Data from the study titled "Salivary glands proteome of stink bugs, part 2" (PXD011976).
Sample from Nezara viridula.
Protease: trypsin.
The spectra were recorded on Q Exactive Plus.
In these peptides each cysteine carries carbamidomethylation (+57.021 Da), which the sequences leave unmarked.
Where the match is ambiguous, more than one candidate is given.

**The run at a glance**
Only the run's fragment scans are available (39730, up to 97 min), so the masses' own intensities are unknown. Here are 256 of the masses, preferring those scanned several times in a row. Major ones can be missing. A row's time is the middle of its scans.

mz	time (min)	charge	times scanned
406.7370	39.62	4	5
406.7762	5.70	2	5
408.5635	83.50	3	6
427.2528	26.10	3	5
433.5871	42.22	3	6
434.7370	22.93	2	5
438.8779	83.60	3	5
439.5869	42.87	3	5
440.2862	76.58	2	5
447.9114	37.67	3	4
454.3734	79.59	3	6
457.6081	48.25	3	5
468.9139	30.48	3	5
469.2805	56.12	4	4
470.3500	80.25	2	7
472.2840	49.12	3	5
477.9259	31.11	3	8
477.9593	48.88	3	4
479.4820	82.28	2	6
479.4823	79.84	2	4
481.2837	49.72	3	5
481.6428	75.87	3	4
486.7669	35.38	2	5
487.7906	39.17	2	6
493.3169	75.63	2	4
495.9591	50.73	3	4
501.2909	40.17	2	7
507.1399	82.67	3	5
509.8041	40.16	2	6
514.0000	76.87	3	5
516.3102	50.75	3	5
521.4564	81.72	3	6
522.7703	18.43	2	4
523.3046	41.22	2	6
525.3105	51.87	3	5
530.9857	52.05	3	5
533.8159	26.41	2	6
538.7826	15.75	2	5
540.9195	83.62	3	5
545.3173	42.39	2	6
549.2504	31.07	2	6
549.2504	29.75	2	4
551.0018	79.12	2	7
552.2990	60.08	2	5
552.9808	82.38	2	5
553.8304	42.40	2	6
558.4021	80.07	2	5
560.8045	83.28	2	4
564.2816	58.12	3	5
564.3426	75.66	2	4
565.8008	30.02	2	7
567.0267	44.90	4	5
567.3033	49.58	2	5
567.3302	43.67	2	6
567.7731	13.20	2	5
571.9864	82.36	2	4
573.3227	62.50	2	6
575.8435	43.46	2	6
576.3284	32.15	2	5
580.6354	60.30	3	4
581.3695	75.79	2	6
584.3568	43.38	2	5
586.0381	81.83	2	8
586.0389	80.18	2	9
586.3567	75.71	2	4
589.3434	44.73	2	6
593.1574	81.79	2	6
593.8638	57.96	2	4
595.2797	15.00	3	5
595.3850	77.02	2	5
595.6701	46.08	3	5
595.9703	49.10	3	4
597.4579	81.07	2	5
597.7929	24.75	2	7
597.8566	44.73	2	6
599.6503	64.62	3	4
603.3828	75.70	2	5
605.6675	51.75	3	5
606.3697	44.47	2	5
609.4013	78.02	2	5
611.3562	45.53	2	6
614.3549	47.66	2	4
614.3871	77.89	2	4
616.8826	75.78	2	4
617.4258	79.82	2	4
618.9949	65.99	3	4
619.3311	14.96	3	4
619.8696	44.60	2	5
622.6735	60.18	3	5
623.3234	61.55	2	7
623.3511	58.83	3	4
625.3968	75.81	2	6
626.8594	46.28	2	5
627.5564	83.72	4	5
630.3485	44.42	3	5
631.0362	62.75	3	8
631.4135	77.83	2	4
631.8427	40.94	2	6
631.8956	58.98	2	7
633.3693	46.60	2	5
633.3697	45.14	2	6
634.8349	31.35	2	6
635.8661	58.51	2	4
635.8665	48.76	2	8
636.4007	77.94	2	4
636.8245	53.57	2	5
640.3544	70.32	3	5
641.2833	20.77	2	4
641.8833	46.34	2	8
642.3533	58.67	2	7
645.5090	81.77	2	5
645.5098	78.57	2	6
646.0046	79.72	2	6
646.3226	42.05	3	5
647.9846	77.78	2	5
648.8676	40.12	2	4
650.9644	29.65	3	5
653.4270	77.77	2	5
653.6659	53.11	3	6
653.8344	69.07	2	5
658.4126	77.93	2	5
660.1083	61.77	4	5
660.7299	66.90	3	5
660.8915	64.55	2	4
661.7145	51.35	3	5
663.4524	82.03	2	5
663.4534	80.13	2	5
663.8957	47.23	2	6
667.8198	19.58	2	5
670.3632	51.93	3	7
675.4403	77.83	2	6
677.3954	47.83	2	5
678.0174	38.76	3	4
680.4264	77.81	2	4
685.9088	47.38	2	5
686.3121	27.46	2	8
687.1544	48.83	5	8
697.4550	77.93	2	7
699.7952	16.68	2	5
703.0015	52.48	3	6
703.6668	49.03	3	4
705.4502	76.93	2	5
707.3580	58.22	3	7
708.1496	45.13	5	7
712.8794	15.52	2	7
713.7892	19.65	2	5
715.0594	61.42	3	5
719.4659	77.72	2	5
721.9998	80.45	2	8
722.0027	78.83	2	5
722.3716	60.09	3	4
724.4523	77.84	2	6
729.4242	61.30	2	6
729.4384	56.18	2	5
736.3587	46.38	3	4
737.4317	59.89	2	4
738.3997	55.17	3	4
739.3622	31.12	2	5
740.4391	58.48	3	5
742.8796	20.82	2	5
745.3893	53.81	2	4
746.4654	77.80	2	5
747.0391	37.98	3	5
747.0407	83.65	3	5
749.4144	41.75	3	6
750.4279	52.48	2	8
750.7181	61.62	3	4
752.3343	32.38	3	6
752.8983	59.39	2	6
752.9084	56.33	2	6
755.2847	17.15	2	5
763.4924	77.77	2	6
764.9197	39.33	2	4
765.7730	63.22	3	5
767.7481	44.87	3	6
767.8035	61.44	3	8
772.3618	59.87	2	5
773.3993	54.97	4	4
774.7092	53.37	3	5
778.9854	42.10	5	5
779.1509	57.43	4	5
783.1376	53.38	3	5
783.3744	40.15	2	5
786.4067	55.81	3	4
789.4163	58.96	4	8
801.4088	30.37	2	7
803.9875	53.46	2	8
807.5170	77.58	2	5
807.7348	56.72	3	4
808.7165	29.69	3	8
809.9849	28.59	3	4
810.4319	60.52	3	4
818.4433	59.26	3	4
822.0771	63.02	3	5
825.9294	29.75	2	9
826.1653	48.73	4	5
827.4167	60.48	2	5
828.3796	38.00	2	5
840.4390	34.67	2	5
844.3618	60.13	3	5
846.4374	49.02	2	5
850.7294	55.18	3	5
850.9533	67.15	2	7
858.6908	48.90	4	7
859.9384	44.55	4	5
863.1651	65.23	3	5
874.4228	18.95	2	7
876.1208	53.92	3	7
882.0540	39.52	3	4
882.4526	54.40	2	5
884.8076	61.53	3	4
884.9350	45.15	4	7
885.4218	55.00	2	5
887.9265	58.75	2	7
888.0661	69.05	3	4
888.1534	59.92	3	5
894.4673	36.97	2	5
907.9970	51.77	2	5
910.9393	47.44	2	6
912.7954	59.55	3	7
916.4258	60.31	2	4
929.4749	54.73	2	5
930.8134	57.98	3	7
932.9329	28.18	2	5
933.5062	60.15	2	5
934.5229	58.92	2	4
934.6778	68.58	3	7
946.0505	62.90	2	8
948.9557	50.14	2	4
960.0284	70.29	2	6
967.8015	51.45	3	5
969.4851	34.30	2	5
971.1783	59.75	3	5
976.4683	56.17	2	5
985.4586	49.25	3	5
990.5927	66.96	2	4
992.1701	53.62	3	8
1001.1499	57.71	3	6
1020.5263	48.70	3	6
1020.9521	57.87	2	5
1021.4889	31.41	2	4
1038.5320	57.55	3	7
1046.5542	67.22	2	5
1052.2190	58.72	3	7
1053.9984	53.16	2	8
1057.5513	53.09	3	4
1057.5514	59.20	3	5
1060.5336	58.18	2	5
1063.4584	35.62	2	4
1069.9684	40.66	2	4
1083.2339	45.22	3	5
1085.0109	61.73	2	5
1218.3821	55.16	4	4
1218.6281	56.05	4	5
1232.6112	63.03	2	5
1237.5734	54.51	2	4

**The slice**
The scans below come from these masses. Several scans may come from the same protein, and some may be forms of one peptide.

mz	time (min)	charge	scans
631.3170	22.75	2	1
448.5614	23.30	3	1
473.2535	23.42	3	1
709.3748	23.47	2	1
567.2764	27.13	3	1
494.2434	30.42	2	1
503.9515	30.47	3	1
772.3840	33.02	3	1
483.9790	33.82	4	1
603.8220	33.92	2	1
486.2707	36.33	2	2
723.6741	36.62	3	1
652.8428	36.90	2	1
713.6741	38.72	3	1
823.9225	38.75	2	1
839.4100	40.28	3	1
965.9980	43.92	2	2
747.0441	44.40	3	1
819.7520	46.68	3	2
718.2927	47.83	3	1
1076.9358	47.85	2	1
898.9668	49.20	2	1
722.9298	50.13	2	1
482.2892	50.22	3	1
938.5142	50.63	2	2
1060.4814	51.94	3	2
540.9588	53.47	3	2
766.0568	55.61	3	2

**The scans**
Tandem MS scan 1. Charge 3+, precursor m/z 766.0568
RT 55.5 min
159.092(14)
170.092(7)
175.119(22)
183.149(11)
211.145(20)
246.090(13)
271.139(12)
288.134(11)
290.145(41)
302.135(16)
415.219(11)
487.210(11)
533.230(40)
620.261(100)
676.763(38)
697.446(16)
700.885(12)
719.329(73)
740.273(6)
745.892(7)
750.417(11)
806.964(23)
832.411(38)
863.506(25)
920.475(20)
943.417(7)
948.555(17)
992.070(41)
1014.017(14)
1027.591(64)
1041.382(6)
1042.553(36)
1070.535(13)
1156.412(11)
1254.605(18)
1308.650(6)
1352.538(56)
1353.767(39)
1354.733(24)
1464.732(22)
Marked peaks:
- 175.12: y1
- 290.15: y2
- 533.23: y5
- 620.26: y6
- 719.33: y7
- 832.41: y8
- 1042.55: y10
- 745.89: y14 2+
- 920.48: y17 2+
- 1070.54: y19 2+
- 271.14: b3
- 943.42: b8
- 1254.61: b11
- 1464.73: b13
- 183.15: internal LP-CO
- 211.15: internal LP
- 487.21: internal AMFH
- 159.09: imm W
Match: GVNWAMFHPTLPLIVSGADDR
Assignment confidence: confident, 99%
Source protein: Coatomer subunit alpha (NEZAVI_LOCUS3146, A0A9P0H3A2)

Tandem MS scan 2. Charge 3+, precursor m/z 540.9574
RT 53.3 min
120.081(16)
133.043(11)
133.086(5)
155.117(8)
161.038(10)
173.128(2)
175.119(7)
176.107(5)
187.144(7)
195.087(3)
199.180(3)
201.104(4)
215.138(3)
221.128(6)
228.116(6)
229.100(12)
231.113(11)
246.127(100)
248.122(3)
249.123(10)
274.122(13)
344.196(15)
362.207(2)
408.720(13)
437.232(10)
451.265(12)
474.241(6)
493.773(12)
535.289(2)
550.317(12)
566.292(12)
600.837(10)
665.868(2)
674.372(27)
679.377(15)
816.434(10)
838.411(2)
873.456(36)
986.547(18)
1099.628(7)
Marked peaks:
- 175.12: y1
- 451.27: y3
- 566.29: y4
- 679.38: y5
- 816.43: y6
- 408.72: y6 2+
- 873.46: y7
- 437.23: y7 2+
- 986.55: y8
- 493.77: y8 2+
- 1099.63: y9
- 550.32: y9 2+
- 600.84: y10 2+
- 674.37: y11 2+
- 274.12: b2
- 133.04: a1
- 246.13: a2
- 187.14: internal TL-CO
- 195.09: internal GH
- 215.14: internal TL
- 221.13: internal FT-CO
- 231.11: internal FT-H2O
- 249.12: internal FT
- 344.20: internal IFT-H2O
- 362.21: internal IFT
- 120.08: imm F
Match: CIFTLLGHLDYIR
Assignment confidence: confident, 99%
Source protein: Coatomer subunit alpha (NEZAVI_LOCUS3146, A0A9P0H3A2)

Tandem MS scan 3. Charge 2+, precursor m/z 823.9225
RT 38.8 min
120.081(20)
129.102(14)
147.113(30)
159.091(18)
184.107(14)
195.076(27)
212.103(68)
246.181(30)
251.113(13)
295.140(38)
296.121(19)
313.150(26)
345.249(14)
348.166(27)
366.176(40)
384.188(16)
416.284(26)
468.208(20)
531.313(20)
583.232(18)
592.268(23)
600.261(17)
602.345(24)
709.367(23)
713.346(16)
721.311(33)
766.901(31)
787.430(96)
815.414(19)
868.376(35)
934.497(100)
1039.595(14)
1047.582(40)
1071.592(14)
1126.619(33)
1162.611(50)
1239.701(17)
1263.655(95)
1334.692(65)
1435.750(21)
Marked peaks:
- 147.11: y1
- 246.18: y2
- 345.25: y3
- 416.28: y4
- 531.31: y5
- 602.35: y6
- 787.43: y8
- 934.50: y9
- 1047.58: y10
- 1162.61: y11
- 1263.66: y12
- 1334.69: y13
- 1435.75: y14
- 766.90: y15 2+
- 212.10: b2
- 313.15: b3
- 384.19: b4
- 600.26: b6
- 713.35: b7
- 129.10: y1-H2O
- 709.37: y14-H2O 2+
- 195.08: b2-NH3
- 295.14: b3-H2O
- 296.12: b3-NH3
- 366.18: b4-H2O
- 468.21: b5-NH3
- 583.23: b6-NH3
- 184.11: a2
- 815.41: parent-NH3 2+
- 120.08: imm F
Match: NPTATDLFGQADAVVK
Assignment confidence: confident, 99%
Source protein: Coatomer subunit alpha (NEZAVI_LOCUS3146, A0A9P0H3A2)

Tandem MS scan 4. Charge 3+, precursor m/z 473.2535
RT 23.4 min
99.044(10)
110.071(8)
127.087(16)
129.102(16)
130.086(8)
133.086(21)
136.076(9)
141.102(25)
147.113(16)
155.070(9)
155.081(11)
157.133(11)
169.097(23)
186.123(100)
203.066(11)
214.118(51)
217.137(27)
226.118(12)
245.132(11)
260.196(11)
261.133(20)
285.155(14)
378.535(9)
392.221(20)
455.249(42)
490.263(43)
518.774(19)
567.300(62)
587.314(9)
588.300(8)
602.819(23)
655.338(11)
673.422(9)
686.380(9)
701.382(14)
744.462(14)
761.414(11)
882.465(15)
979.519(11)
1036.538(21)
Marked peaks:
- 147.11: y1
- 260.20: y2
- 655.34: y5
- 882.47: y8
- 979.52: y9
- 490.26: y9 2+
- 1036.54: y10
- 518.77: y10 2+
- 567.30: y11 2+
- 378.54: y11 3+
- 602.82: y12 2+
- 214.12: b2
- 285.16: b3
- 129.10: y1-H2O
- 130.09: y1-NH3
- 186.12: a2
- 127.09: internal PG-CO
- 141.10: internal AP-CO
- 155.08: internal PG
- 169.10: internal AP
- 226.12: internal APG
- 110.07: imm H
Match: NVAPGPGGLEEHLK
Assignment confidence: confident, 99%
Source protein: Coatomer subunit alpha (NEZAVI_LOCUS3146, A0A9P0H3A2)

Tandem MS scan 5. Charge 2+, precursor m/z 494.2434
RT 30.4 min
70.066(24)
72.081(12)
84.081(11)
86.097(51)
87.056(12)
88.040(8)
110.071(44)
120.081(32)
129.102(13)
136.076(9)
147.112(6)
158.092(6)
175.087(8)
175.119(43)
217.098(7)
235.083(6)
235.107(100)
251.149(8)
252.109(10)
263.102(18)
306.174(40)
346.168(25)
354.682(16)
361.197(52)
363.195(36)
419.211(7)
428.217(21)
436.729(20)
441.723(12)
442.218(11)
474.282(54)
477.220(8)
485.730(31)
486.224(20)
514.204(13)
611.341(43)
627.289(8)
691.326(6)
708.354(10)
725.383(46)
Marked peaks:
- 175.12: y1
- 361.20: y2
- 474.28: y3
- 611.34: y4
- 306.17: y4 2+
- 725.38: y5
- 363.20: y5 2+
- 436.73: y6 2+
- 263.10: b2
- 514.20: b4
- 627.29: b5
- 158.09: y1-NH3
- 708.35: y5-NH3
- 354.68: y5-NH3 2+
- 428.22: y6-NH3 2+
- 88.04: a1
- 235.11: a2
- 485.73: parent-NH3 2+
- 251.15: internal HL
- 252.11: internal NH
- 86.10: imm L/I
- 87.06: imm N
- 110.07: imm H
- 120.08: imm F
Match: DFNHLWR
Assignment confidence: confident, 99%
Source protein: Chloride intracellular channel (NEZAVI_LOCUS15233, A0A9P0HUD2)

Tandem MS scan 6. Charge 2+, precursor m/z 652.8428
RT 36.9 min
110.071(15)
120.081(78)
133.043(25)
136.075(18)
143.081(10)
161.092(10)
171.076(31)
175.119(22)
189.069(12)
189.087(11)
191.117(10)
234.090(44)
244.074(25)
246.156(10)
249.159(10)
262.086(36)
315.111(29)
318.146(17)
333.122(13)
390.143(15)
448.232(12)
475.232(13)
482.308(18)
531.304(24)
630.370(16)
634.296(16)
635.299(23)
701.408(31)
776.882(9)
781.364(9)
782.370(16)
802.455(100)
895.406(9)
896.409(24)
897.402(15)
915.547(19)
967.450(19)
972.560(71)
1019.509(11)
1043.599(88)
Marked peaks:
- 175.12: y1
- 246.16: y2
- 531.30: y4
- 630.37: y5
- 701.41: y6
- 802.46: y7
- 915.55: y8
- 972.56: y9
- 1043.60: y10
- 262.09: b2
- 333.12: b3
- 390.14: b4
- 244.07: b2-H2O
- 315.11: b3-H2O
- 133.04: a1
- 234.09: a2
Match: CTAGLTAVWVAR
Assignment confidence: confident, 99%
Source protein: Coatomer subunit alpha (NEZAVI_LOCUS3146, A0A9P0H3A2)
Probably co-isolated: TSFANFADICR, 2+, precursor 651.30. Ions: b2 189.09, y3 448.23, y5 634.30, y6 781.36, y7 895.41, b9 967.45

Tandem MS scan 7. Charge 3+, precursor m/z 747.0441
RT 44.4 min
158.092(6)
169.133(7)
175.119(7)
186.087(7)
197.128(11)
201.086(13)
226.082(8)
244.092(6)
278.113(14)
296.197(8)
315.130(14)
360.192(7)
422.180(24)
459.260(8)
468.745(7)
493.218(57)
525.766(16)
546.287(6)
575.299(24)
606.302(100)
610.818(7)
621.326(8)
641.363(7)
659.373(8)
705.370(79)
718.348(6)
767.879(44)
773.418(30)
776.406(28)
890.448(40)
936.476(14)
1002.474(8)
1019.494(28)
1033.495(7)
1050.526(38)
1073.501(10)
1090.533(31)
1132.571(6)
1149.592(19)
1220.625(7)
Marked peaks:
- 175.12: y1
- 422.18: y3
- 493.22: y4
- 606.30: y5
- 705.37: y6
- 776.41: y7
- 890.45: y8
- 1019.49: y9
- 1090.53: y10
- 197.13: b2
- 296.20: b3
- 459.26: b4
- 546.29: b5
- 659.37: b6
- 773.42: b7
- 936.48: b8
- 1050.53: b9
- 1149.59: b10
- 1220.63: b11
- 158.09: y1-NH3
- 1002.47: y9-NH3
- 1073.50: y10-NH3
- 641.36: b6-H2O
- 1033.50: b9-NH3
- 1132.57: b10-NH3
- 169.13: a2
- 186.09: internal NA
- 201.09: internal AE
- 226.08: internal EN-H2O
- 244.09: internal EN
- 278.11: internal NY
- 315.13: internal AEN
- 360.19: internal PVY
Match: VPVYSINYNVAENAVLACSR
Assignment confidence: probable, 85%
Not ruled out: PVVYSINYNVAENAVLACSR - unlikely, 10%
Source protein: Coatomer subunit alpha (NEZAVI_LOCUS3146, A0A9P0H3A2)

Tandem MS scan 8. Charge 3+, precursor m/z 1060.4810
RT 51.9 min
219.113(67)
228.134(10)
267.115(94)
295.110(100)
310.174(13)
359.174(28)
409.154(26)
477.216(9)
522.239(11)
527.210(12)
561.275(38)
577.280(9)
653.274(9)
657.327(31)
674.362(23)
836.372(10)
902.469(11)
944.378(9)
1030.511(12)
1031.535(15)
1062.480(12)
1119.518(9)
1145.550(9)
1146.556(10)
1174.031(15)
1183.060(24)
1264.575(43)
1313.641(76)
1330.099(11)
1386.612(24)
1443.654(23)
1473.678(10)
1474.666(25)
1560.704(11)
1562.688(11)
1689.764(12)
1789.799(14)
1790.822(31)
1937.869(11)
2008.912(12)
Marked peaks:
- 310.17: y2
- 561.28: y4
- 674.36: y5
- 902.47: y7
- 1145.55: y9
- 1313.64: y11
- 657.33: y11 2+
- 1473.68: y12
- 1560.70: y13
- 1789.80: y15
- 1386.61: y23 2+
- 295.11: b2
- 522.24: b4
- 653.27: b5
- 836.37: y14-NH3 2+
- 1174.03: y20-NH3 2+
- 267.12: a2
- 219.11: internal AF
- 228.13: internal LN
- 359.17: internal MLN
- 409.15: internal NMY
- 527.21: internal PADQD
- 1146.56: y9 iso1
Match: YMLNMYQLDAFTQSCPADQDIINHYK
Assignment confidence: confident, 99%
Source protein: Chloride intracellular channel (NEZAVI_LOCUS15233, A0A9P0HUD2)

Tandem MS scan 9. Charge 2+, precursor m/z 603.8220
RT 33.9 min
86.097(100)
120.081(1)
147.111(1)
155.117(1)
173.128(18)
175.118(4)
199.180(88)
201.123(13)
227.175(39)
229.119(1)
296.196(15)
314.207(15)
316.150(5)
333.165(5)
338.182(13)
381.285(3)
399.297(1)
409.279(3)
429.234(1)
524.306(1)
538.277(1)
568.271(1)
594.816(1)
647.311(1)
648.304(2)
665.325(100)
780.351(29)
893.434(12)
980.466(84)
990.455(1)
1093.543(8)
Marked peaks:
- 175.12: y1
- 338.18: y2
- 568.27: y4
- 665.33: y5
- 333.17: y5 2+
- 780.35: y6
- 893.43: y7
- 980.47: y8
- 1093.54: y9
- 227.18: b2
- 314.21: b3
- 647.31: y5-H2O
- 648.30: y5-NH3
- 538.28: y9-H2O 2+
- 296.20: b3-H2O
- 409.28: b4-H2O
- 524.31: b5-H2O
- 199.18: a2
- 594.82: parent-H2O 2+
- 173.13: internal LS-CO
- 201.12: internal LS
- 229.12: internal ID
- 316.15: internal SID
- 429.23: internal LSID
- 86.10: imm L/I
Match: ILSIDPTEYR
Assignment confidence: confident, 99%
Source protein: Coatomer subunit alpha (NEZAVI_LOCUS3146, A0A9P0H3A2)

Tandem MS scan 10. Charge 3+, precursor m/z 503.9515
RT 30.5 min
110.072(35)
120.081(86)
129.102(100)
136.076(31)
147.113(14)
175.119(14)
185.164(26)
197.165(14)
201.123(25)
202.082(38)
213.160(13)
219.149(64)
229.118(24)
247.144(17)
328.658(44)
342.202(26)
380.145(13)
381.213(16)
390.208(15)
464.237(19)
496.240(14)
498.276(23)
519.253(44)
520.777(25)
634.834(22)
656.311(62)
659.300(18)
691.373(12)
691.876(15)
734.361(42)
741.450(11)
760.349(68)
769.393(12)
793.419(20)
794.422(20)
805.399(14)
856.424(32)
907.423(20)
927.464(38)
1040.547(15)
Marked peaks:
- 175.12: y1
- 390.21: y3
- 519.25: y4
- 656.31: y5
- 328.66: y5 2+
- 769.39: y6
- 856.42: y7
- 927.46: y8
- 464.24: y8 2+
- 1040.55: y9
- 520.78: y9 2+
- 634.83: y11 2+
- 691.37: y12 2+
- 741.45: b7
- 498.28: parent-NH3 3+
- 342.20: internal LDI
- 110.07: imm H
- 691.88: y12 2+ iso1
Match: KLDILASIHENTR
Assignment confidence: confident, 99%
Source protein: Coatomer subunit alpha (NEZAVI_LOCUS3146, A0A9P0H3A2)

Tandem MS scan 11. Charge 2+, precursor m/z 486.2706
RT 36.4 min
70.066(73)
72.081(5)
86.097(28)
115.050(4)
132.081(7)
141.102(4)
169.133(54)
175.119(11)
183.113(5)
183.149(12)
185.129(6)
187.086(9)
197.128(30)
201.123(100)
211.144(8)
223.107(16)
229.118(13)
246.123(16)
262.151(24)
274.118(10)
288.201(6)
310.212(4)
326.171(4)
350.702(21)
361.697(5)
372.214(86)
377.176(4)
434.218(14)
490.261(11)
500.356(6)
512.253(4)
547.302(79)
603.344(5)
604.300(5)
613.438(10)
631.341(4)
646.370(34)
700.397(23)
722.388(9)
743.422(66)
Marked peaks:
- 175.12: y1
- 434.22: y3
- 547.30: y4
- 646.37: y5
- 743.42: y6
- 372.21: y6 2+
- 229.12: b2
- 326.17: b3
- 201.12: a2
- 169.13: internal PV-CO
- 183.15: internal LP-CO
- 197.13: internal PV
- 211.14: internal LP
- 310.21: internal LPV
- 70.07: imm P
- 72.08: imm V
- 86.10: imm L/I
Match: DLPVLQMR
Assignment confidence: confident, 99%
Source protein: Coatomer subunit alpha (NEZAVI_LOCUS3146, A0A9P0H3A2)

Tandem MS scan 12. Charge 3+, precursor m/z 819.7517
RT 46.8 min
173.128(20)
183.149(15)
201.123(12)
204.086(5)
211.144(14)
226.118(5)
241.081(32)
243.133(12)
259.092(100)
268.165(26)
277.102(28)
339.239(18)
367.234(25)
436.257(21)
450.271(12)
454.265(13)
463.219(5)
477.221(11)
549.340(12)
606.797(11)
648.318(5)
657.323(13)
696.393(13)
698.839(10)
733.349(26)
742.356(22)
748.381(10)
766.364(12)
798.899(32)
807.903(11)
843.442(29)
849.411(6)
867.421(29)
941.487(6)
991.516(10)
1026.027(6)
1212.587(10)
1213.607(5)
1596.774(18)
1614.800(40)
Marked peaks:
- 277.10: y2
- 477.22: y4
- 843.44: y8
- 766.36: b6
- 867.42: b7
- 1212.59: b10
- 606.80: b10 2+
- 657.32: b11 2+
- 1614.80: b14
- 807.90: b14 2+
- 941.49: b17 2+
- 259.09: y2-H2O
- 849.41: b7-H2O
- 648.32: b11-H2O 2+
- 698.84: b12-H2O 2+
- 742.36: b13-H2O 2+
- 1596.77: b14-H2O
- 798.90: b14-H2O 2+
- 1026.03: b19-NH3 2+
- 173.13: internal SI-CO
- 183.15: internal IP-CO
- 201.12: internal SI
- 211.14: internal IP
- 243.13: internal EL
- 268.17: internal PIG
- 367.23: internal PIGV
- 454.27: internal PIGVS
Match: KHEELETPTFTTSIPIGVSIEE
Assignment confidence: probable, 90%
Source protein: Chloride intracellular channel (NEZAVI_LOCUS15233, A0A9P0HUD2)

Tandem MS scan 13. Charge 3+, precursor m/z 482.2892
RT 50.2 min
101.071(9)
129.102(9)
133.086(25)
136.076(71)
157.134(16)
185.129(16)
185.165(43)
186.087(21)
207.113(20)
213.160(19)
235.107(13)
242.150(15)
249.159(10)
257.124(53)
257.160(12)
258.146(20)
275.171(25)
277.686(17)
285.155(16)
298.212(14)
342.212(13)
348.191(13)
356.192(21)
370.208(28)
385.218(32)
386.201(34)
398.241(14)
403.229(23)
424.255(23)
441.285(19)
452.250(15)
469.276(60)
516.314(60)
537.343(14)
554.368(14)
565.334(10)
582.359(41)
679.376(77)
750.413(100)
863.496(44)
Marked peaks:
- 275.17: y2
- 403.23: y3
- 516.31: y4
- 679.38: y5
- 750.41: y6
- 863.50: y7
- 213.16: b2
- 398.24: b4
- 469.28: b5
- 582.36: b6
- 129.10: y1-H2O
- 257.16: y2-H2O
- 258.15: y2-NH3
- 385.22: y3-H2O
- 386.20: y3-NH3
- 452.25: b5-NH3
- 565.33: b6-NH3
- 185.17: a2
- 554.37: a6
- 157.13: internal AI-CO
- 185.13: internal AI
- 186.09: internal GQ
- 207.11: internal AY-CO
- 235.11: internal AY
- 242.15: internal LQ
- 257.12: internal QQ
- 285.16: internal VGQ
- 298.21: internal AII
- 348.19: internal IAY
- 356.19: internal VGQA
- 370.21: internal LQQ
- 101.07: imm Q
- 136.08: imm Y
Match: LVGQAIIAYLQQK
Assignment confidence: confident, 99%
Source protein: Coatomer subunit alpha (NEZAVI_LOCUS3146, A0A9P0H3A2)

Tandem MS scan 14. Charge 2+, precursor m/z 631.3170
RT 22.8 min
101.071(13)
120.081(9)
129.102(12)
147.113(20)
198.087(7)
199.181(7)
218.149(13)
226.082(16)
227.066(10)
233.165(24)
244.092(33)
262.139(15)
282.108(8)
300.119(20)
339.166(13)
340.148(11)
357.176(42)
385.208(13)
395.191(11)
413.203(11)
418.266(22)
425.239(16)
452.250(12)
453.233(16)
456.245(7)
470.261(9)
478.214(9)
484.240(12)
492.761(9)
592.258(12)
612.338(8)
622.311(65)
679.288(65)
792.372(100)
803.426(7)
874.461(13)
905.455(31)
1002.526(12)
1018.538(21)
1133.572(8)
Marked peaks:
- 147.11: y1
- 262.14: y2
- 478.21: y4
- 592.26: y5
- 679.29: y6
- 340.15: y6 2+
- 792.37: y7
- 905.46: y8
- 453.23: y8 2+
- 1018.54: y9
- 1133.57: y10
- 244.09: b2
- 357.18: b3
- 470.26: b4
- 129.10: y1-H2O
- 226.08: b2-H2O
- 227.07: b2-NH3
- 339.17: b3-H2O
- 452.25: b4-H2O
- 101.07: a1
- 622.31: parent-H2O 2+
Match: QDLILSNSEDK
Assignment confidence: confident, 99%
Source protein: Coatomer subunit alpha (NEZAVI_LOCUS3146, A0A9P0H3A2)

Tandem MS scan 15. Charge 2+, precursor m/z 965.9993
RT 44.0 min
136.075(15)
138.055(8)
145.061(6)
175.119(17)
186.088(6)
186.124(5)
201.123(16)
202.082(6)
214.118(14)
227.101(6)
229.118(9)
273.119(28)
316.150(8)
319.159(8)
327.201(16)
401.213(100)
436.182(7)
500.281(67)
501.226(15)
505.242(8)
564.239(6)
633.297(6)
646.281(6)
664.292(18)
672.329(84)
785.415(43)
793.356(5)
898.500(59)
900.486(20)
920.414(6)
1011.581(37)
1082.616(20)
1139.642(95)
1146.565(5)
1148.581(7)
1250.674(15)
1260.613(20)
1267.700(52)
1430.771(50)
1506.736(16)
Marked peaks:
- 175.12: y1
- 401.21: y3
- 500.28: y4
- 672.33: y6
- 785.42: y7
- 898.50: y8
- 1011.58: y9
- 1082.62: y10
- 1139.64: y11
- 1267.70: y12
- 1430.77: y13
- 229.12: b2
- 316.15: b3
- 501.23: b5
- 664.29: b6
- 920.41: b9
- 1146.57: b11
- 1250.67: y12-NH3
- 646.28: b6-H2O
- 201.12: a2
- 145.06: internal SG
- 186.09: internal GQ
- 227.10: internal PE
- 273.12: internal SGQ
- 436.18: internal SGQY
- 136.08: imm Y
Match: DLSGQYQGALLLGDVPER
Assignment confidence: confident, 99%
Source protein: Coatomer subunit alpha (NEZAVI_LOCUS3146, A0A9P0H3A2)

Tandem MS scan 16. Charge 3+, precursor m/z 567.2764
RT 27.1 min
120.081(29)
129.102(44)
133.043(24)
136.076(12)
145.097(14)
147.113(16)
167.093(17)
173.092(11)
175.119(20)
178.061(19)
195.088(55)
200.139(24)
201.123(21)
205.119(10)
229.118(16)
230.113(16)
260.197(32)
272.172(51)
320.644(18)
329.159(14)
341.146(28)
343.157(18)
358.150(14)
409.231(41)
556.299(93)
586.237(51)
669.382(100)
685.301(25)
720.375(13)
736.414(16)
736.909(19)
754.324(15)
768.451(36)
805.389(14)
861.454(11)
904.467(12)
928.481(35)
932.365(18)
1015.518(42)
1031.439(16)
Marked peaks:
- 175.12: y1
- 272.17: y2
- 409.23: y3
- 205.12: y3 2+
- 556.30: y4
- 669.38: y5
- 768.45: y6
- 928.48: y7
- 1015.52: y8
- 195.09: b2
- 358.15: b3
- 586.24: b5
- 685.30: b6
- 343.16: b6 2+
- 932.37: b8
- 1031.44: b9
- 754.32: b7-H2O
- 167.09: a2
- 120.08: imm F
- 133.04: imm C(cam)
- 136.08: imm Y
Match: GHYNNVSCVLFHPR
Assignment confidence: confident, 99%
Source protein: Coatomer subunit alpha (NEZAVI_LOCUS3146, A0A9P0H3A2)

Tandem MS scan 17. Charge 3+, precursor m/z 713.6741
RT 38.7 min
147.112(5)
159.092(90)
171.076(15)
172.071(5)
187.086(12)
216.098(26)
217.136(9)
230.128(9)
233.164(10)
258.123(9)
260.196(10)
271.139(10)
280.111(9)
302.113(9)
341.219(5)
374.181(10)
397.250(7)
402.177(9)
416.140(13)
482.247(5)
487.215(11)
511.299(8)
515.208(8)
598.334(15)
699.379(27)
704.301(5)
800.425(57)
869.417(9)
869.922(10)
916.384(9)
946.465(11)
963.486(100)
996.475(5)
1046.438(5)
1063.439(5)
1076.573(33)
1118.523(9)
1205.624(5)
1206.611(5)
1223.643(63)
Marked peaks:
- 147.11: y1
- 260.20: y2
- 397.25: y3
- 511.30: y4
- 598.33: y5
- 699.38: y6
- 800.43: y7
- 963.49: y8
- 482.25: y8 2+
- 1076.57: y9
- 1223.64: y10
- 869.42: y15 2+
- 216.10: b3
- 402.18: b4
- 916.38: b9
- 1063.44: b10
- 946.47: y8-NH3
- 1205.62: y10-H2O
- 1206.61: y10-NH3
- 374.18: a4
- 172.07: internal NG
- 230.13: internal AW-CO
- 258.12: internal AW
- 271.14: internal NGV
- 302.11: internal WD
- 416.14: internal DENG
- 159.09: imm W
- 869.92: y15 2+ iso1
Match: SGAWDENGVFIYTTSNHIK
Assignment confidence: confident, 99%
Source protein: Coatomer subunit alpha (NEZAVI_LOCUS3146, A0A9P0H3A2)

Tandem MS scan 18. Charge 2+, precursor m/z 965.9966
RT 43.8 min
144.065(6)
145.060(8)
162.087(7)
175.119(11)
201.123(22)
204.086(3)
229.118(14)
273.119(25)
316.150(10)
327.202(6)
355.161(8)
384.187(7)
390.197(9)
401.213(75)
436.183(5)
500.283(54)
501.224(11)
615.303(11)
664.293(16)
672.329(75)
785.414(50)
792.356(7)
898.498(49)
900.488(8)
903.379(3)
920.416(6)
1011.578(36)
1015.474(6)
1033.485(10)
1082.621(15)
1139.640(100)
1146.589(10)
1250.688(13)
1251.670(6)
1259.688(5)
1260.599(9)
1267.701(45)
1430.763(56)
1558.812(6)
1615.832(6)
The same precursor as scan 15 and at about the same time. The peaks in common include that scan's y6, y7, y8, y9, y10, y11, y12 and y13.
Marked peaks:
- 175.12: y1
- 401.21: y3
- 500.28: y4
- 615.30: y5
- 672.33: y6
- 785.41: y7
- 898.50: y8
- 1011.58: y9
- 1082.62: y10
- 1139.64: y11
- 1267.70: y12
- 1430.76: y13
- 1558.81: y14
- 1615.83: y15
- 229.12: b2
- 316.15: b3
- 501.22: b5
- 664.29: b6
- 792.36: b7
- 920.42: b9
- 1033.49: b10
- 1146.59: b11
- 384.19: y3-NH3
- 1250.69: y12-NH3
- 355.16: b4-H2O
- 903.38: b9-NH3
- 1015.47: b10-H2O
- 201.12: a2
- 145.06: internal SG
- 273.12: internal SGQ
- 436.18: internal SGQY
Match: DLSGQYQGALLLGDVPER
Assignment confidence: confident, 99%
Source protein: Coatomer subunit alpha (NEZAVI_LOCUS3146, A0A9P0H3A2)

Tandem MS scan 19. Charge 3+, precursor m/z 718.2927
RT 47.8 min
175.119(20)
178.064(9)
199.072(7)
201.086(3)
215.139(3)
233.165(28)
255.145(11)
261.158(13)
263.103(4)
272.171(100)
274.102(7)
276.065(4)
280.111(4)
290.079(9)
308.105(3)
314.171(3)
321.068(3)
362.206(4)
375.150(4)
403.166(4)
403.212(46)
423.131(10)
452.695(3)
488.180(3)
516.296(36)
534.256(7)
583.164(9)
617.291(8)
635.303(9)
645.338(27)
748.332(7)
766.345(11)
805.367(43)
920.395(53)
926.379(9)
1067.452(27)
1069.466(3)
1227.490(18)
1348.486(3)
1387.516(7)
Marked peaks:
- 175.12: y1
- 272.17: y2
- 403.21: y3
- 516.30: y4
- 645.34: y5
- 805.37: y6
- 920.40: y7
- 1067.45: y8
- 1227.49: y9
- 1387.52: y10
- 261.16: b2
- 362.21: b3
- 534.26: b5
- 635.30: b6
- 766.35: b7
- 926.38: b8
- 1348.49: b11
- 255.15: y2-NH3
- 314.17: y5-H2O 2+
- 617.29: b6-H2O
- 748.33: b7-H2O
- 233.17: a2
- 215.14: internal LT
- 263.10: internal FD
- 274.10: internal TGD
- 276.07: internal DC
- 280.11: internal CF-CO
- 290.08: internal CE
- 308.11: internal CF
- 321.07: internal CC
- 375.15: internal TGDT
- 403.17: internal CEL
- 423.13: internal CFD
- 583.16: internal CCFD
Match: FLTGDTMCCFDCELMPR
Assignment confidence: confident, 99%
Source protein: Chloride intracellular channel (NEZAVI_LOCUS15233, A0A9P0HUD2)

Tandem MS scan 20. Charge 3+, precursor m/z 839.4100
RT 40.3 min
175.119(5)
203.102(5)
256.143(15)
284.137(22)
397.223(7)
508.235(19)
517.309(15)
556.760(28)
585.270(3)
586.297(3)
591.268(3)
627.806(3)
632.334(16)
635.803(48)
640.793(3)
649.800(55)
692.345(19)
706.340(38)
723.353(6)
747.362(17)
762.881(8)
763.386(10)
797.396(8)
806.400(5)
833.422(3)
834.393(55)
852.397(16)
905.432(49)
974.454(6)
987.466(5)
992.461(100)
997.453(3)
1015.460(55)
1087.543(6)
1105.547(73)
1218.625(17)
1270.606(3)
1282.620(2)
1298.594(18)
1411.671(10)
Marked peaks:
- 175.12: y1
- 517.31: y4
- 632.33: y5
- 747.36: y6
- 834.39: y7
- 905.43: y8
- 992.46: y9
- 1105.55: y10
- 1218.63: y11
- 203.10: b2
- 586.30: b5
- 723.35: b6
- 852.40: b7
- 1015.46: b8
- 508.24: b8 2+
- 556.76: b9 2+
- 1298.59: b10
- 649.80: b10 2+
- 1411.67: b11
- 706.34: b11 2+
- 762.88: b12 2+
- 806.40: b13 2+
- 974.45: y9-H2O
- 1087.54: y10-H2O
- 997.45: b8-H2O
- 640.79: b10-H2O 2+
- 797.40: b13-H2O 2+
- 987.47: a8
- 256.14: internal PW-CO
- 284.14: internal PW
- 397.22: internal PWI
- 763.39: b12 2+ iso1
Match: TTVFHHEYPWILSASDDQTIR
Assignment confidence: confident, 99%
Source protein: Coatomer subunit alpha (NEZAVI_LOCUS3146, A0A9P0H3A2)

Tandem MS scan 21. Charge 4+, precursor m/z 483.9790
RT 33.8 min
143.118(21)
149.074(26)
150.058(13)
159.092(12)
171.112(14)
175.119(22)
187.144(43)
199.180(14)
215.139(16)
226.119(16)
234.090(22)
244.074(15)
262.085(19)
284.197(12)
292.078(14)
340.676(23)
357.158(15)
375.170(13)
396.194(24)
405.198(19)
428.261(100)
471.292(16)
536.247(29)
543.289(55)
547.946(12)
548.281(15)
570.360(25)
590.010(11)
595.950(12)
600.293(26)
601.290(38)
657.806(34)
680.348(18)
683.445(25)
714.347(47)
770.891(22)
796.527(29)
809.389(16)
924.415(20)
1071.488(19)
Marked peaks:
- 175.12: y1
- 428.26: y4
- 543.29: y5
- 680.35: y6
- 340.68: y6 2+
- 809.39: y7
- 405.20: y7 2+
- 924.42: y8
- 1071.49: y9
- 536.25: y9 2+
- 600.29: y10 2+
- 657.81: y11 2+
- 714.35: y12 2+
- 770.89: y13 2+
- 547.95: y14 3+
- 601.29: y15 3+
- 292.08: b2
- 396.19: y7-H2O 2+
- 187.14: internal TL-CO
- 215.14: internal TL
- 234.09: internal CT-CO
- 244.07: internal CT-H2O
- 262.09: internal CT
- 357.16: internal CTL-H2O
- 375.17: internal CTL
- 548.28: y14 3+ iso1
Match: MCTLLDKFDEHDGPVR
Assignment confidence: confident, 99%
Source protein: Coatomer subunit alpha (NEZAVI_LOCUS3146, A0A9P0H3A2)
Probably co-isolated: AVILVGGPLK, 2+, precursor 483.82. Ions: b2 171.11, b3 284.20, y5 471.29, y6 570.36, y7 683.45, y8 796.53

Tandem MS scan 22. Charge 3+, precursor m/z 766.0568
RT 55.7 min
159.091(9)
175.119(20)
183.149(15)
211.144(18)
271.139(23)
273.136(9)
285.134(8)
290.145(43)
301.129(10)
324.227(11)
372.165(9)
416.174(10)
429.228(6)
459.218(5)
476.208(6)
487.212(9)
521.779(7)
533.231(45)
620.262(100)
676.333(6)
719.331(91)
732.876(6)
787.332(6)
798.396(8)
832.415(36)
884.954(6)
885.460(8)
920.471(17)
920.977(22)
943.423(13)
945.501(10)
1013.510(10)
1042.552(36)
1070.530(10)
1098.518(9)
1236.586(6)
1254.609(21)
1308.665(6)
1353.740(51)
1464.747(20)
Same precursor as scan 1 and at about the same time. The peaks in common include that scan's y2, y5, y6, y7, y8, y10, y17 2+ and y19 2+.
Marked peaks:
- 175.12: y1
- 290.15: y2
- 476.21: y4
- 533.23: y5
- 620.26: y6
- 719.33: y7
- 832.42: y8
- 945.50: y9
- 1042.55: y10
- 521.78: y10 2+
- 1353.74: y13
- 884.95: y16 2+
- 920.47: y17 2+
- 1013.51: y18 2+
- 1070.53: y19 2+
- 271.14: b3
- 943.42: b8
- 1254.61: b11
- 676.33: b12 2+
- 1464.75: b13
- 732.88: b13 2+
- 1236.59: b11-H2O
- 183.15: internal LP-CO
- 211.14: internal LP
- 273.14: internal NW-CO
- 285.13: internal FH
- 301.13: internal NW
- 324.23: internal LPL
- 372.17: internal NWA
- 416.17: internal MFH
- 487.21: internal AMFH
- 159.09: imm W
- 885.46: y16 2+ iso1
- 920.98: y17 2+ iso1
Match: GVNWAMFHPTLPLIVSGADDR
Assignment confidence: confident, 99%
Source protein: Coatomer subunit alpha (NEZAVI_LOCUS3146, A0A9P0H3A2)

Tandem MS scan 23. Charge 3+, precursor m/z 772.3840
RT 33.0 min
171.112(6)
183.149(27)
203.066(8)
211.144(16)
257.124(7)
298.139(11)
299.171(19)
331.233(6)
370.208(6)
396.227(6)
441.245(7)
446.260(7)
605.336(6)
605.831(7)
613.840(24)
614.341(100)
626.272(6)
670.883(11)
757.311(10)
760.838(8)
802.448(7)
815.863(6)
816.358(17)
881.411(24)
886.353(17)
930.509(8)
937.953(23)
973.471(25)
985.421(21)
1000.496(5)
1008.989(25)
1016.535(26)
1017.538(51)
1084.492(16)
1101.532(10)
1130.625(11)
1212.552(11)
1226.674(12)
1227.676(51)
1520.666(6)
Marked peaks:
- 626.27: y4
- 757.31: y5
- 886.35: y6
- 985.42: y7
- 1084.49: y8
- 1212.55: y9
- 1520.67: y12
- 760.84: y12 2+
- 881.41: y14 2+
- 937.95: y15 2+
- 973.47: y16 2+
- 1008.99: y17 2+
- 1101.53: y19 2+
- 171.11: b2
- 299.17: b3
- 370.21: b4
- 441.25: b5
- 815.86: y13-H2O 2+
- 816.36: y13-NH3 2+
- 257.12: internal GQA
Match: LGQAALLQGNHQVVEMCYQR
Assignment confidence: confident, 99%
Source protein: Coatomer subunit alpha (NEZAVI_LOCUS3146, A0A9P0H3A2)

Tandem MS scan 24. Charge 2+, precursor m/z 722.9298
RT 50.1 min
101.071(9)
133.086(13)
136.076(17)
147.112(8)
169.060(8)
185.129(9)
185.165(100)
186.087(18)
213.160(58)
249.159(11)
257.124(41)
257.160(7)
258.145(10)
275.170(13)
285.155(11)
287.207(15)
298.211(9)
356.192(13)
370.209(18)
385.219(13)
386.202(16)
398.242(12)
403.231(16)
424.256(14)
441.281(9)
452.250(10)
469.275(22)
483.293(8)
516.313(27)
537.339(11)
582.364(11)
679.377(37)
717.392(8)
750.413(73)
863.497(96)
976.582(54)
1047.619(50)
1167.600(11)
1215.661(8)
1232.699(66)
The same neutral mass as scan 13, at another charge and at about the same time. The peaks in common include that scan's b5, b6, y2, y3, y4, y5, y6 and y7.
Marked peaks:
- 147.11: y1
- 275.17: y2
- 403.23: y3
- 516.31: y4
- 679.38: y5
- 750.41: y6
- 863.50: y7
- 976.58: y8
- 1047.62: y9
- 1232.70: y11
- 213.16: b2
- 398.24: b4
- 469.28: b5
- 582.36: b6
- 257.16: y2-H2O
- 258.15: y2-NH3
- 385.22: y3-H2O
- 386.20: y3-NH3
- 1215.66: y11-NH3
- 452.25: b5-NH3
- 185.17: a2
- 441.28: a5
- 185.13: internal AI
- 186.09: internal GQ
- 257.12: internal QQ
- 285.16: internal VGQ
- 298.21: internal AII
- 356.19: internal VGQA
- 370.21: internal LQQ
- 101.07: imm Q
- 136.08: imm Y
Match: LVGQAIIAYLQQK
Assignment confidence: confident, 99%
Source protein: Coatomer subunit alpha (NEZAVI_LOCUS3146, A0A9P0H3A2)

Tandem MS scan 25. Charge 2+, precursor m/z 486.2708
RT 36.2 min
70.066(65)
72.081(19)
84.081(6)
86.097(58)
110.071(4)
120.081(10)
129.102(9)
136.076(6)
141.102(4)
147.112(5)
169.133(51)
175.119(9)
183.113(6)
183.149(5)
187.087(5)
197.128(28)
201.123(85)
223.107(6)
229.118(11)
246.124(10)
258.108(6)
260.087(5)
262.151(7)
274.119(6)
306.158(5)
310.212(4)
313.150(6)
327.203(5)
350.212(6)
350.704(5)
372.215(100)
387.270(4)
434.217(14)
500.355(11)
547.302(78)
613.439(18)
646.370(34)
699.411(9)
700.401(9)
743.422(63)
The same precursor as scan 11 and at about the same time. Shared peaks include scan 11's b2, y1, y3, y4, y5, y6 and y6 2+.
Marked peaks:
- 175.12: y1
- 306.16: y2
- 434.22: y3
- 547.30: y4
- 646.37: y5
- 743.42: y6
- 372.22: y6 2+
- 229.12: b2
- 201.12: a2
- 169.13: internal PV-CO
- 197.13: internal PV
- 310.21: internal LPV
- 70.07: imm P
- 72.08: imm V
- 86.10: imm L/I
Match: DLPVLQMR
Assignment confidence: confident, 99%
Source protein: Coatomer subunit alpha (NEZAVI_LOCUS3146, A0A9P0H3A2)

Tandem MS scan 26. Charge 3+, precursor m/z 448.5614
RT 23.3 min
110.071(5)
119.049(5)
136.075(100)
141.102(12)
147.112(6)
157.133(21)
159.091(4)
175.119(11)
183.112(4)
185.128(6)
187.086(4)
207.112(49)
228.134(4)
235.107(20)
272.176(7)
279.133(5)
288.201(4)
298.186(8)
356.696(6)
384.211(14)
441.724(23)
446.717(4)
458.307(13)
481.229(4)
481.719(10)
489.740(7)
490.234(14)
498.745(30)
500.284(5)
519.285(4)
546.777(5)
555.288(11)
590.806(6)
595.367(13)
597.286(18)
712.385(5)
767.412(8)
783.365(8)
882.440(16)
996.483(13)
Marked peaks:
- 175.12: y1
- 288.20: y2
- 458.31: y4
- 595.37: y5
- 298.19: y5 2+
- 767.41: y7
- 384.21: y7 2+
- 882.44: y8
- 441.72: y8 2+
- 996.48: y9
- 498.75: y9 2+
- 555.29: y10 2+
- 590.81: y11 2+
- 235.11: b2
- 489.74: y9-H2O 2+
- 490.23: y9-NH3 2+
- 546.78: y10-NH3 2+
- 207.11: a2
- 157.13: internal AI-CO
- 185.13: internal AI
- 228.13: internal IN
- 110.07: imm H
- 136.08: imm Y
Match: YAINN(deam)GDHGIIR
Assignment confidence: confident, 99%
Source protein: Coatomer subunit alpha (NEZAVI_LOCUS3146, A0A9P0H3A2)

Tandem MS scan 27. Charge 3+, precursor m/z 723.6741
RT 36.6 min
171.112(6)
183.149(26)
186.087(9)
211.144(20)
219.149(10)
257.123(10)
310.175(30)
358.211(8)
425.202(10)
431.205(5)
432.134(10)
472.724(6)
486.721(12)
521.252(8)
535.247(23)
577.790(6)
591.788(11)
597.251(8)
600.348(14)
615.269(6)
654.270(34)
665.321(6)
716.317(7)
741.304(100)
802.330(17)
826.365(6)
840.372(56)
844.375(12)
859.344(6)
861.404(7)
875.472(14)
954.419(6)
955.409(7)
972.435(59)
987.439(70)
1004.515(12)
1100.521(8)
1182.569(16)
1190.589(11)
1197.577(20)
Marked peaks:
- 310.18: y2
- 425.20: y3
- 597.25: y5
- 654.27: y6
- 741.30: y7
- 840.37: y8
- 987.44: y9
- 1100.52: y10
- 1197.58: y11
- 171.11: b2
- 615.27: b5
- 716.32: b6
- 844.38: b7
- 972.44: b8
- 486.72: b8 2+
- 535.25: b9 2+
- 1182.57: b10
- 591.79: b10 2+
- 665.32: b11 2+
- 826.37: b7-H2O
- 954.42: b8-H2O
- 955.41: b8-NH3
- 183.15: internal PL-CO
- 211.14: internal PL
- 358.21: internal PLF
Match: GICFHTQQPLFVSGGDDYK
Assignment confidence: confident, 99%
Source protein: Coatomer subunit alpha (NEZAVI_LOCUS3146, A0A9P0H3A2)
Probably co-isolated: NAAWEFQPTNIR, 2+, precursor 723.86. Ions: b2 186.09, b3 257.12, y5 600.35, y7 875.47, y8 1004.52, y9 1190.59

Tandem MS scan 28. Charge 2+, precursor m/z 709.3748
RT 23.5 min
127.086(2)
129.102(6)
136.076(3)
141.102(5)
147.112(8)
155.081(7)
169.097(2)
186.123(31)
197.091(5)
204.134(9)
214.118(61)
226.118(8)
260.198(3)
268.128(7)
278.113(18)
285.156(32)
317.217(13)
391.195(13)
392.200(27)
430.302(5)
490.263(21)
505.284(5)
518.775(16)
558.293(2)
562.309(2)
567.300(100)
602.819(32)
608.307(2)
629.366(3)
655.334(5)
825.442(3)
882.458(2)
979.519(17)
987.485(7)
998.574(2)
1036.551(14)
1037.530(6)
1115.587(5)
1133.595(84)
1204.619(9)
The same neutral mass as scan 4, at another charge and at about the same time. The peaks in common include that scan's y5, y8, y9, y9 2+, y10, y10 2+, y11 2+ and y12 2+.
Marked peaks:
- 147.11: y1
- 260.20: y2
- 655.33: y5
- 825.44: y7
- 882.46: y8
- 979.52: y9
- 490.26: y9 2+
- 1036.55: y10
- 518.78: y10 2+
- 1133.60: y11
- 567.30: y11 2+
- 1204.62: y12
- 602.82: y12 2+
- 214.12: b2
- 285.16: b3
- 129.10: y1-H2O
- 1115.59: y11-H2O
- 558.29: y11-H2O 2+
- 197.09: b2-NH3
- 268.13: b3-NH3
- 186.12: a2
- 127.09: internal PG-CO
- 141.10: internal AP-CO
- 155.08: internal PG
- 169.10: internal AP
- 226.12: internal APG
Match: NVAPGPGGLEEHLK
Assignment confidence: confident, 99%
Source protein: Coatomer subunit alpha (NEZAVI_LOCUS3146, A0A9P0H3A2)

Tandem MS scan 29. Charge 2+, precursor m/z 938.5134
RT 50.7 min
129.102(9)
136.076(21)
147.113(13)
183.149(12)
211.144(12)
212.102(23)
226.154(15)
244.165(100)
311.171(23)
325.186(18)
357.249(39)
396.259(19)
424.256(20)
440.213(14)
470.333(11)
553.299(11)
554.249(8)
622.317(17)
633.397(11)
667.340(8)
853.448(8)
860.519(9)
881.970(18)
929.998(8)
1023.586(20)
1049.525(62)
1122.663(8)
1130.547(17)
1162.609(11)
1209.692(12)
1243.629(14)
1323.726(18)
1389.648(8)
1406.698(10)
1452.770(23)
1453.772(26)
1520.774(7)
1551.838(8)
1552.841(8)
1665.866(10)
Marked peaks:
- 147.11: y1
- 244.17: y2
- 357.25: y3
- 470.33: y4
- 633.40: y5
- 860.52: y7
- 1023.59: y8
- 1122.66: y9
- 1209.69: y10
- 1323.73: y11
- 1452.77: y12
- 1551.84: y13
- 881.97: y15 2+
- 211.14: b2
- 325.19: b3
- 424.26: b4
- 553.30: b5
- 667.34: b6
- 853.45: b8
- 1130.55: b10
- 1243.63: b11
- 1406.70: b12
- 129.10: y1-H2O
- 226.15: y2-H2O
- 183.15: a2
- 396.26: a4
- 930.00: parent-NH3 2+
- 212.10: internal PN
- 311.17: internal PNV
- 440.21: internal PNVE
- 136.08: imm Y
- 1453.77: y12 iso1
- 1552.84: y13 iso1
Match: LPNVENSVYNLYILPK
Assignment confidence: confident, 99%
Source protein: Coatomer subunit alpha (NEZAVI_LOCUS3146, A0A9P0H3A2)

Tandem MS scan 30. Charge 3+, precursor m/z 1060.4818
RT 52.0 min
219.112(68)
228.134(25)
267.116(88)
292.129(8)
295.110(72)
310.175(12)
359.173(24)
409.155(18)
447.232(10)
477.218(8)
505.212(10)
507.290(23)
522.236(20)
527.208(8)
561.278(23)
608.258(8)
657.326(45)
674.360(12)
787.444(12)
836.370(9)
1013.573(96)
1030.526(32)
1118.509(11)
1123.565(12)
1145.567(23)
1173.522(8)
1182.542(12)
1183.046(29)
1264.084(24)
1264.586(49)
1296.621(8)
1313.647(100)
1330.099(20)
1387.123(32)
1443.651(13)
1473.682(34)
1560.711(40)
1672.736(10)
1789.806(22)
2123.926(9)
Same precursor as scan 8 and at about the same time. Shared peaks include scan 8's y4, y5, y9, y11, y11 2+, y12, y13 and y15.
Marked peaks:
- 310.18: y2
- 447.23: y3
- 561.28: y4
- 674.36: y5
- 787.44: y6
- 1030.53: y8
- 1145.57: y9
- 1313.65: y11
- 657.33: y11 2+
- 1473.68: y12
- 1560.71: y13
- 1789.81: y15
- 1118.51: y19 2+
- 1182.54: y20 2+
- 1264.08: y21 2+
- 295.11: b2
- 522.24: b4
- 1296.62: y11-NH3
- 836.37: y14-NH3 2+
- 1173.52: y20-H2O 2+
- 505.21: b4-NH3
- 267.12: a2
- 219.11: internal AF
- 228.13: internal LN
- 292.13: internal YQ
- 359.17: internal MLN
- 409.16: internal NMY
- 527.21: internal PADQD
- 1183.05: y20 2+ iso1
- 1264.59: y21 2+ iso1
Match: YMLNMYQLDAFTQSCPADQDIINHYK
Assignment confidence: confident, 99%
Source protein: Chloride intracellular channel (NEZAVI_LOCUS15233, A0A9P0HUD2)

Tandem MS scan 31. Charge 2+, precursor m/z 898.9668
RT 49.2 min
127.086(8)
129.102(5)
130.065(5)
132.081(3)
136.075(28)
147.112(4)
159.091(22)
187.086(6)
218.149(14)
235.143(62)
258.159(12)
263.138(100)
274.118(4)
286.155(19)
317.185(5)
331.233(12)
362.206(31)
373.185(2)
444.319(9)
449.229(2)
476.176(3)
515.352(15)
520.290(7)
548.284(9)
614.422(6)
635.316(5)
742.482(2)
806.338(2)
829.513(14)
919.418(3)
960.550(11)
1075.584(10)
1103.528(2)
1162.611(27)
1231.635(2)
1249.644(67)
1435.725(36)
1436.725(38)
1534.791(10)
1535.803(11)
Marked peaks:
- 147.11: y1
- 218.15: y2
- 331.23: y3
- 444.32: y4
- 515.35: y5
- 614.42: y6
- 742.48: y7
- 829.51: y8
- 960.55: y9
- 1075.58: y10
- 1162.61: y11
- 1249.64: y12
- 1435.73: y13
- 1534.79: y14
- 263.14: b2
- 362.21: b3
- 548.28: b4
- 635.32: b5
- 129.10: y1-H2O
- 1231.64: y12-H2O
- 235.14: a2
- 520.29: a4
- 258.16: internal VW-CO
- 274.12: internal WS
- 286.16: internal VW
- 373.19: internal VWS
- 476.18: internal WSSD
- 136.08: imm Y
- 159.09: imm W
- 1436.73: y13 iso1
- 1535.80: y14 iso1
Match: YVVWSSDMSQVALLAK
Assignment confidence: confident, 99%
Source protein: Coatomer subunit alpha (NEZAVI_LOCUS3146, A0A9P0H3A2)

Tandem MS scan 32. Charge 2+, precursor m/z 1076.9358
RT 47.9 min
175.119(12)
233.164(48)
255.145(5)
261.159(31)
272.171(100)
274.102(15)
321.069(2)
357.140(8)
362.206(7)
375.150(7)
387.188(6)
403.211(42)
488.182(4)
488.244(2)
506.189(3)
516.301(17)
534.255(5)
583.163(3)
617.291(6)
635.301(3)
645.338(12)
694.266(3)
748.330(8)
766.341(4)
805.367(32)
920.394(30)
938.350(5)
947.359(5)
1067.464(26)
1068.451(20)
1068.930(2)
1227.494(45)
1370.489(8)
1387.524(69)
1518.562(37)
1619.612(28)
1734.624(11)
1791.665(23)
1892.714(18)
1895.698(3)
The same neutral mass as scan 19, at another charge and at about the same time. The peaks in common include scan 19's y2, y3, y5, y6, y7, y8, y9 and y10.
Marked peaks:
- 175.12: y1
- 272.17: y2
- 403.21: y3
- 645.34: y5
- 805.37: y6
- 920.39: y7
- 1067.46: y8
- 1227.49: y9
- 1387.52: y10
- 694.27: y10 2+
- 1518.56: y11
- 1619.61: y12
- 1734.62: y13
- 1791.67: y14
- 1892.71: y15
- 261.16: b2
- 362.21: b3
- 534.26: b5
- 635.30: b6
- 766.34: b7
- 255.15: y2-NH3
- 1370.49: y10-NH3
- 938.35: y15-NH3 2+
- 617.29: b6-H2O
- 748.33: b7-H2O
- 233.16: a2
- 274.10: internal TGD
- 321.07: internal CC
- 375.15: internal TGDT
- 387.19: internal LTGD
- 583.16: internal CCFD
Match: FLTGDTMCCFDCELMPR
Assignment confidence: confident, 99%
Source protein: Chloride intracellular channel (NEZAVI_LOCUS15233, A0A9P0HUD2)

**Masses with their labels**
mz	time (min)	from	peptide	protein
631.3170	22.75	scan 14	QDLILSNSEDK	Coatomer subunit alpha (A0A9P0H3A2)
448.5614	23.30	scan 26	YAINN(deam)GDHGIIR	Coatomer subunit alpha (A0A9P0H3A2)
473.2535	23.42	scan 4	NVAPGPGGLEEHLK	Coatomer subunit alpha (A0A9P0H3A2)
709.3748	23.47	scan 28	NVAPGPGGLEEHLK	Coatomer subunit alpha (A0A9P0H3A2)
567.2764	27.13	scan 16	GHYNNVSCVLFHPR	Coatomer subunit alpha (A0A9P0H3A2)
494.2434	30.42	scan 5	DFNHLWR	Chloride intracellular channel (A0A9P0HUD2)
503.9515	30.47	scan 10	KLDILASIHENTR	Coatomer subunit alpha (A0A9P0H3A2)
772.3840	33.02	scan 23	LGQAALLQGNHQVVEMCYQR	Coatomer subunit alpha (A0A9P0H3A2)
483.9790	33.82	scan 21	MCTLLDKFDEHDGPVR	Coatomer subunit alpha (A0A9P0H3A2)
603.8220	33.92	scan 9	ILSIDPTEYR	Coatomer subunit alpha (A0A9P0H3A2)
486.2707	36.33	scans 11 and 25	DLPVLQMR	Coatomer subunit alpha (A0A9P0H3A2)
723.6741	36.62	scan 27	GICFHTQQPLFVSGGDDYK	Coatomer subunit alpha (A0A9P0H3A2)
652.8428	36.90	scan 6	CTAGLTAVWVAR	Coatomer subunit alpha (A0A9P0H3A2)
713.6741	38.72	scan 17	SGAWDENGVFIYTTSNHIK	Coatomer subunit alpha (A0A9P0H3A2)
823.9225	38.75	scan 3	NPTATDLFGQADAVVK	Coatomer subunit alpha (A0A9P0H3A2)
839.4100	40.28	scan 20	TTVFHHEYPWILSASDDQTIR	Coatomer subunit alpha (A0A9P0H3A2)
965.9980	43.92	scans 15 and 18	DLSGQYQGALLLGDVPER	Coatomer subunit alpha (A0A9P0H3A2)
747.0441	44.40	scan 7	VPVYSINYNVAENAVLACSR	Coatomer subunit alpha (A0A9P0H3A2)
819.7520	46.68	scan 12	KHEELETPTFTTSIPIGVSIEE	Chloride intracellular channel (A0A9P0HUD2)
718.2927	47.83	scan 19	FLTGDTMCCFDCELMPR	Chloride intracellular channel (A0A9P0HUD2)
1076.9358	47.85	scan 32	FLTGDTMCCFDCELMPR	Chloride intracellular channel (A0A9P0HUD2)
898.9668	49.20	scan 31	YVVWSSDMSQVALLAK	Coatomer subunit alpha (A0A9P0H3A2)
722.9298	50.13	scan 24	LVGQAIIAYLQQK	Coatomer subunit alpha (A0A9P0H3A2)
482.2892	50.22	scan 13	LVGQAIIAYLQQK	Coatomer subunit alpha (A0A9P0H3A2)
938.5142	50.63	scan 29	LPNVENSVYNLYILPK	Coatomer subunit alpha (A0A9P0H3A2)
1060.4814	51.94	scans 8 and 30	YMLNMYQLDAFTQSCPADQDIINHYK	Chloride intracellular channel (A0A9P0HUD2)
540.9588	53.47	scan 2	CIFTLLGHLDYIR	Coatomer subunit alpha (A0A9P0H3A2)
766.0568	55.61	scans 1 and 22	GVNWAMFHPTLPLIVSGADDR	Coatomer subunit alpha (A0A9P0H3A2)

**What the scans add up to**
- Scans 1, 2, 3, 4, 6, 7, 9, 10, 11, 13, 14, 15, 16, 17, 18, 20, 21, 22, 23, 24, 25, 26, 27, 28, 29 and 31: 21 peptides of Coatomer subunit alpha (NEZAVI_LOCUS3146, A0A9P0H3A2). These scans cover residues 40-74, 85-118, 171-200, 209-229, 249-273, 353-360, 365-400, 414-425, 495-510, 519-531, 534-564, 591-600, 622-634, 679-698 and 730-747 of its 1211 residues.
- Scans 5, 8, 12, 19, 30 and 32: 4 peptides of Chloride intracellular channel (NEZAVI_LOCUS15233, A0A9P0HUD2). These scans cover residues 118-134, 153-185 and 194-215 of its 215 residues.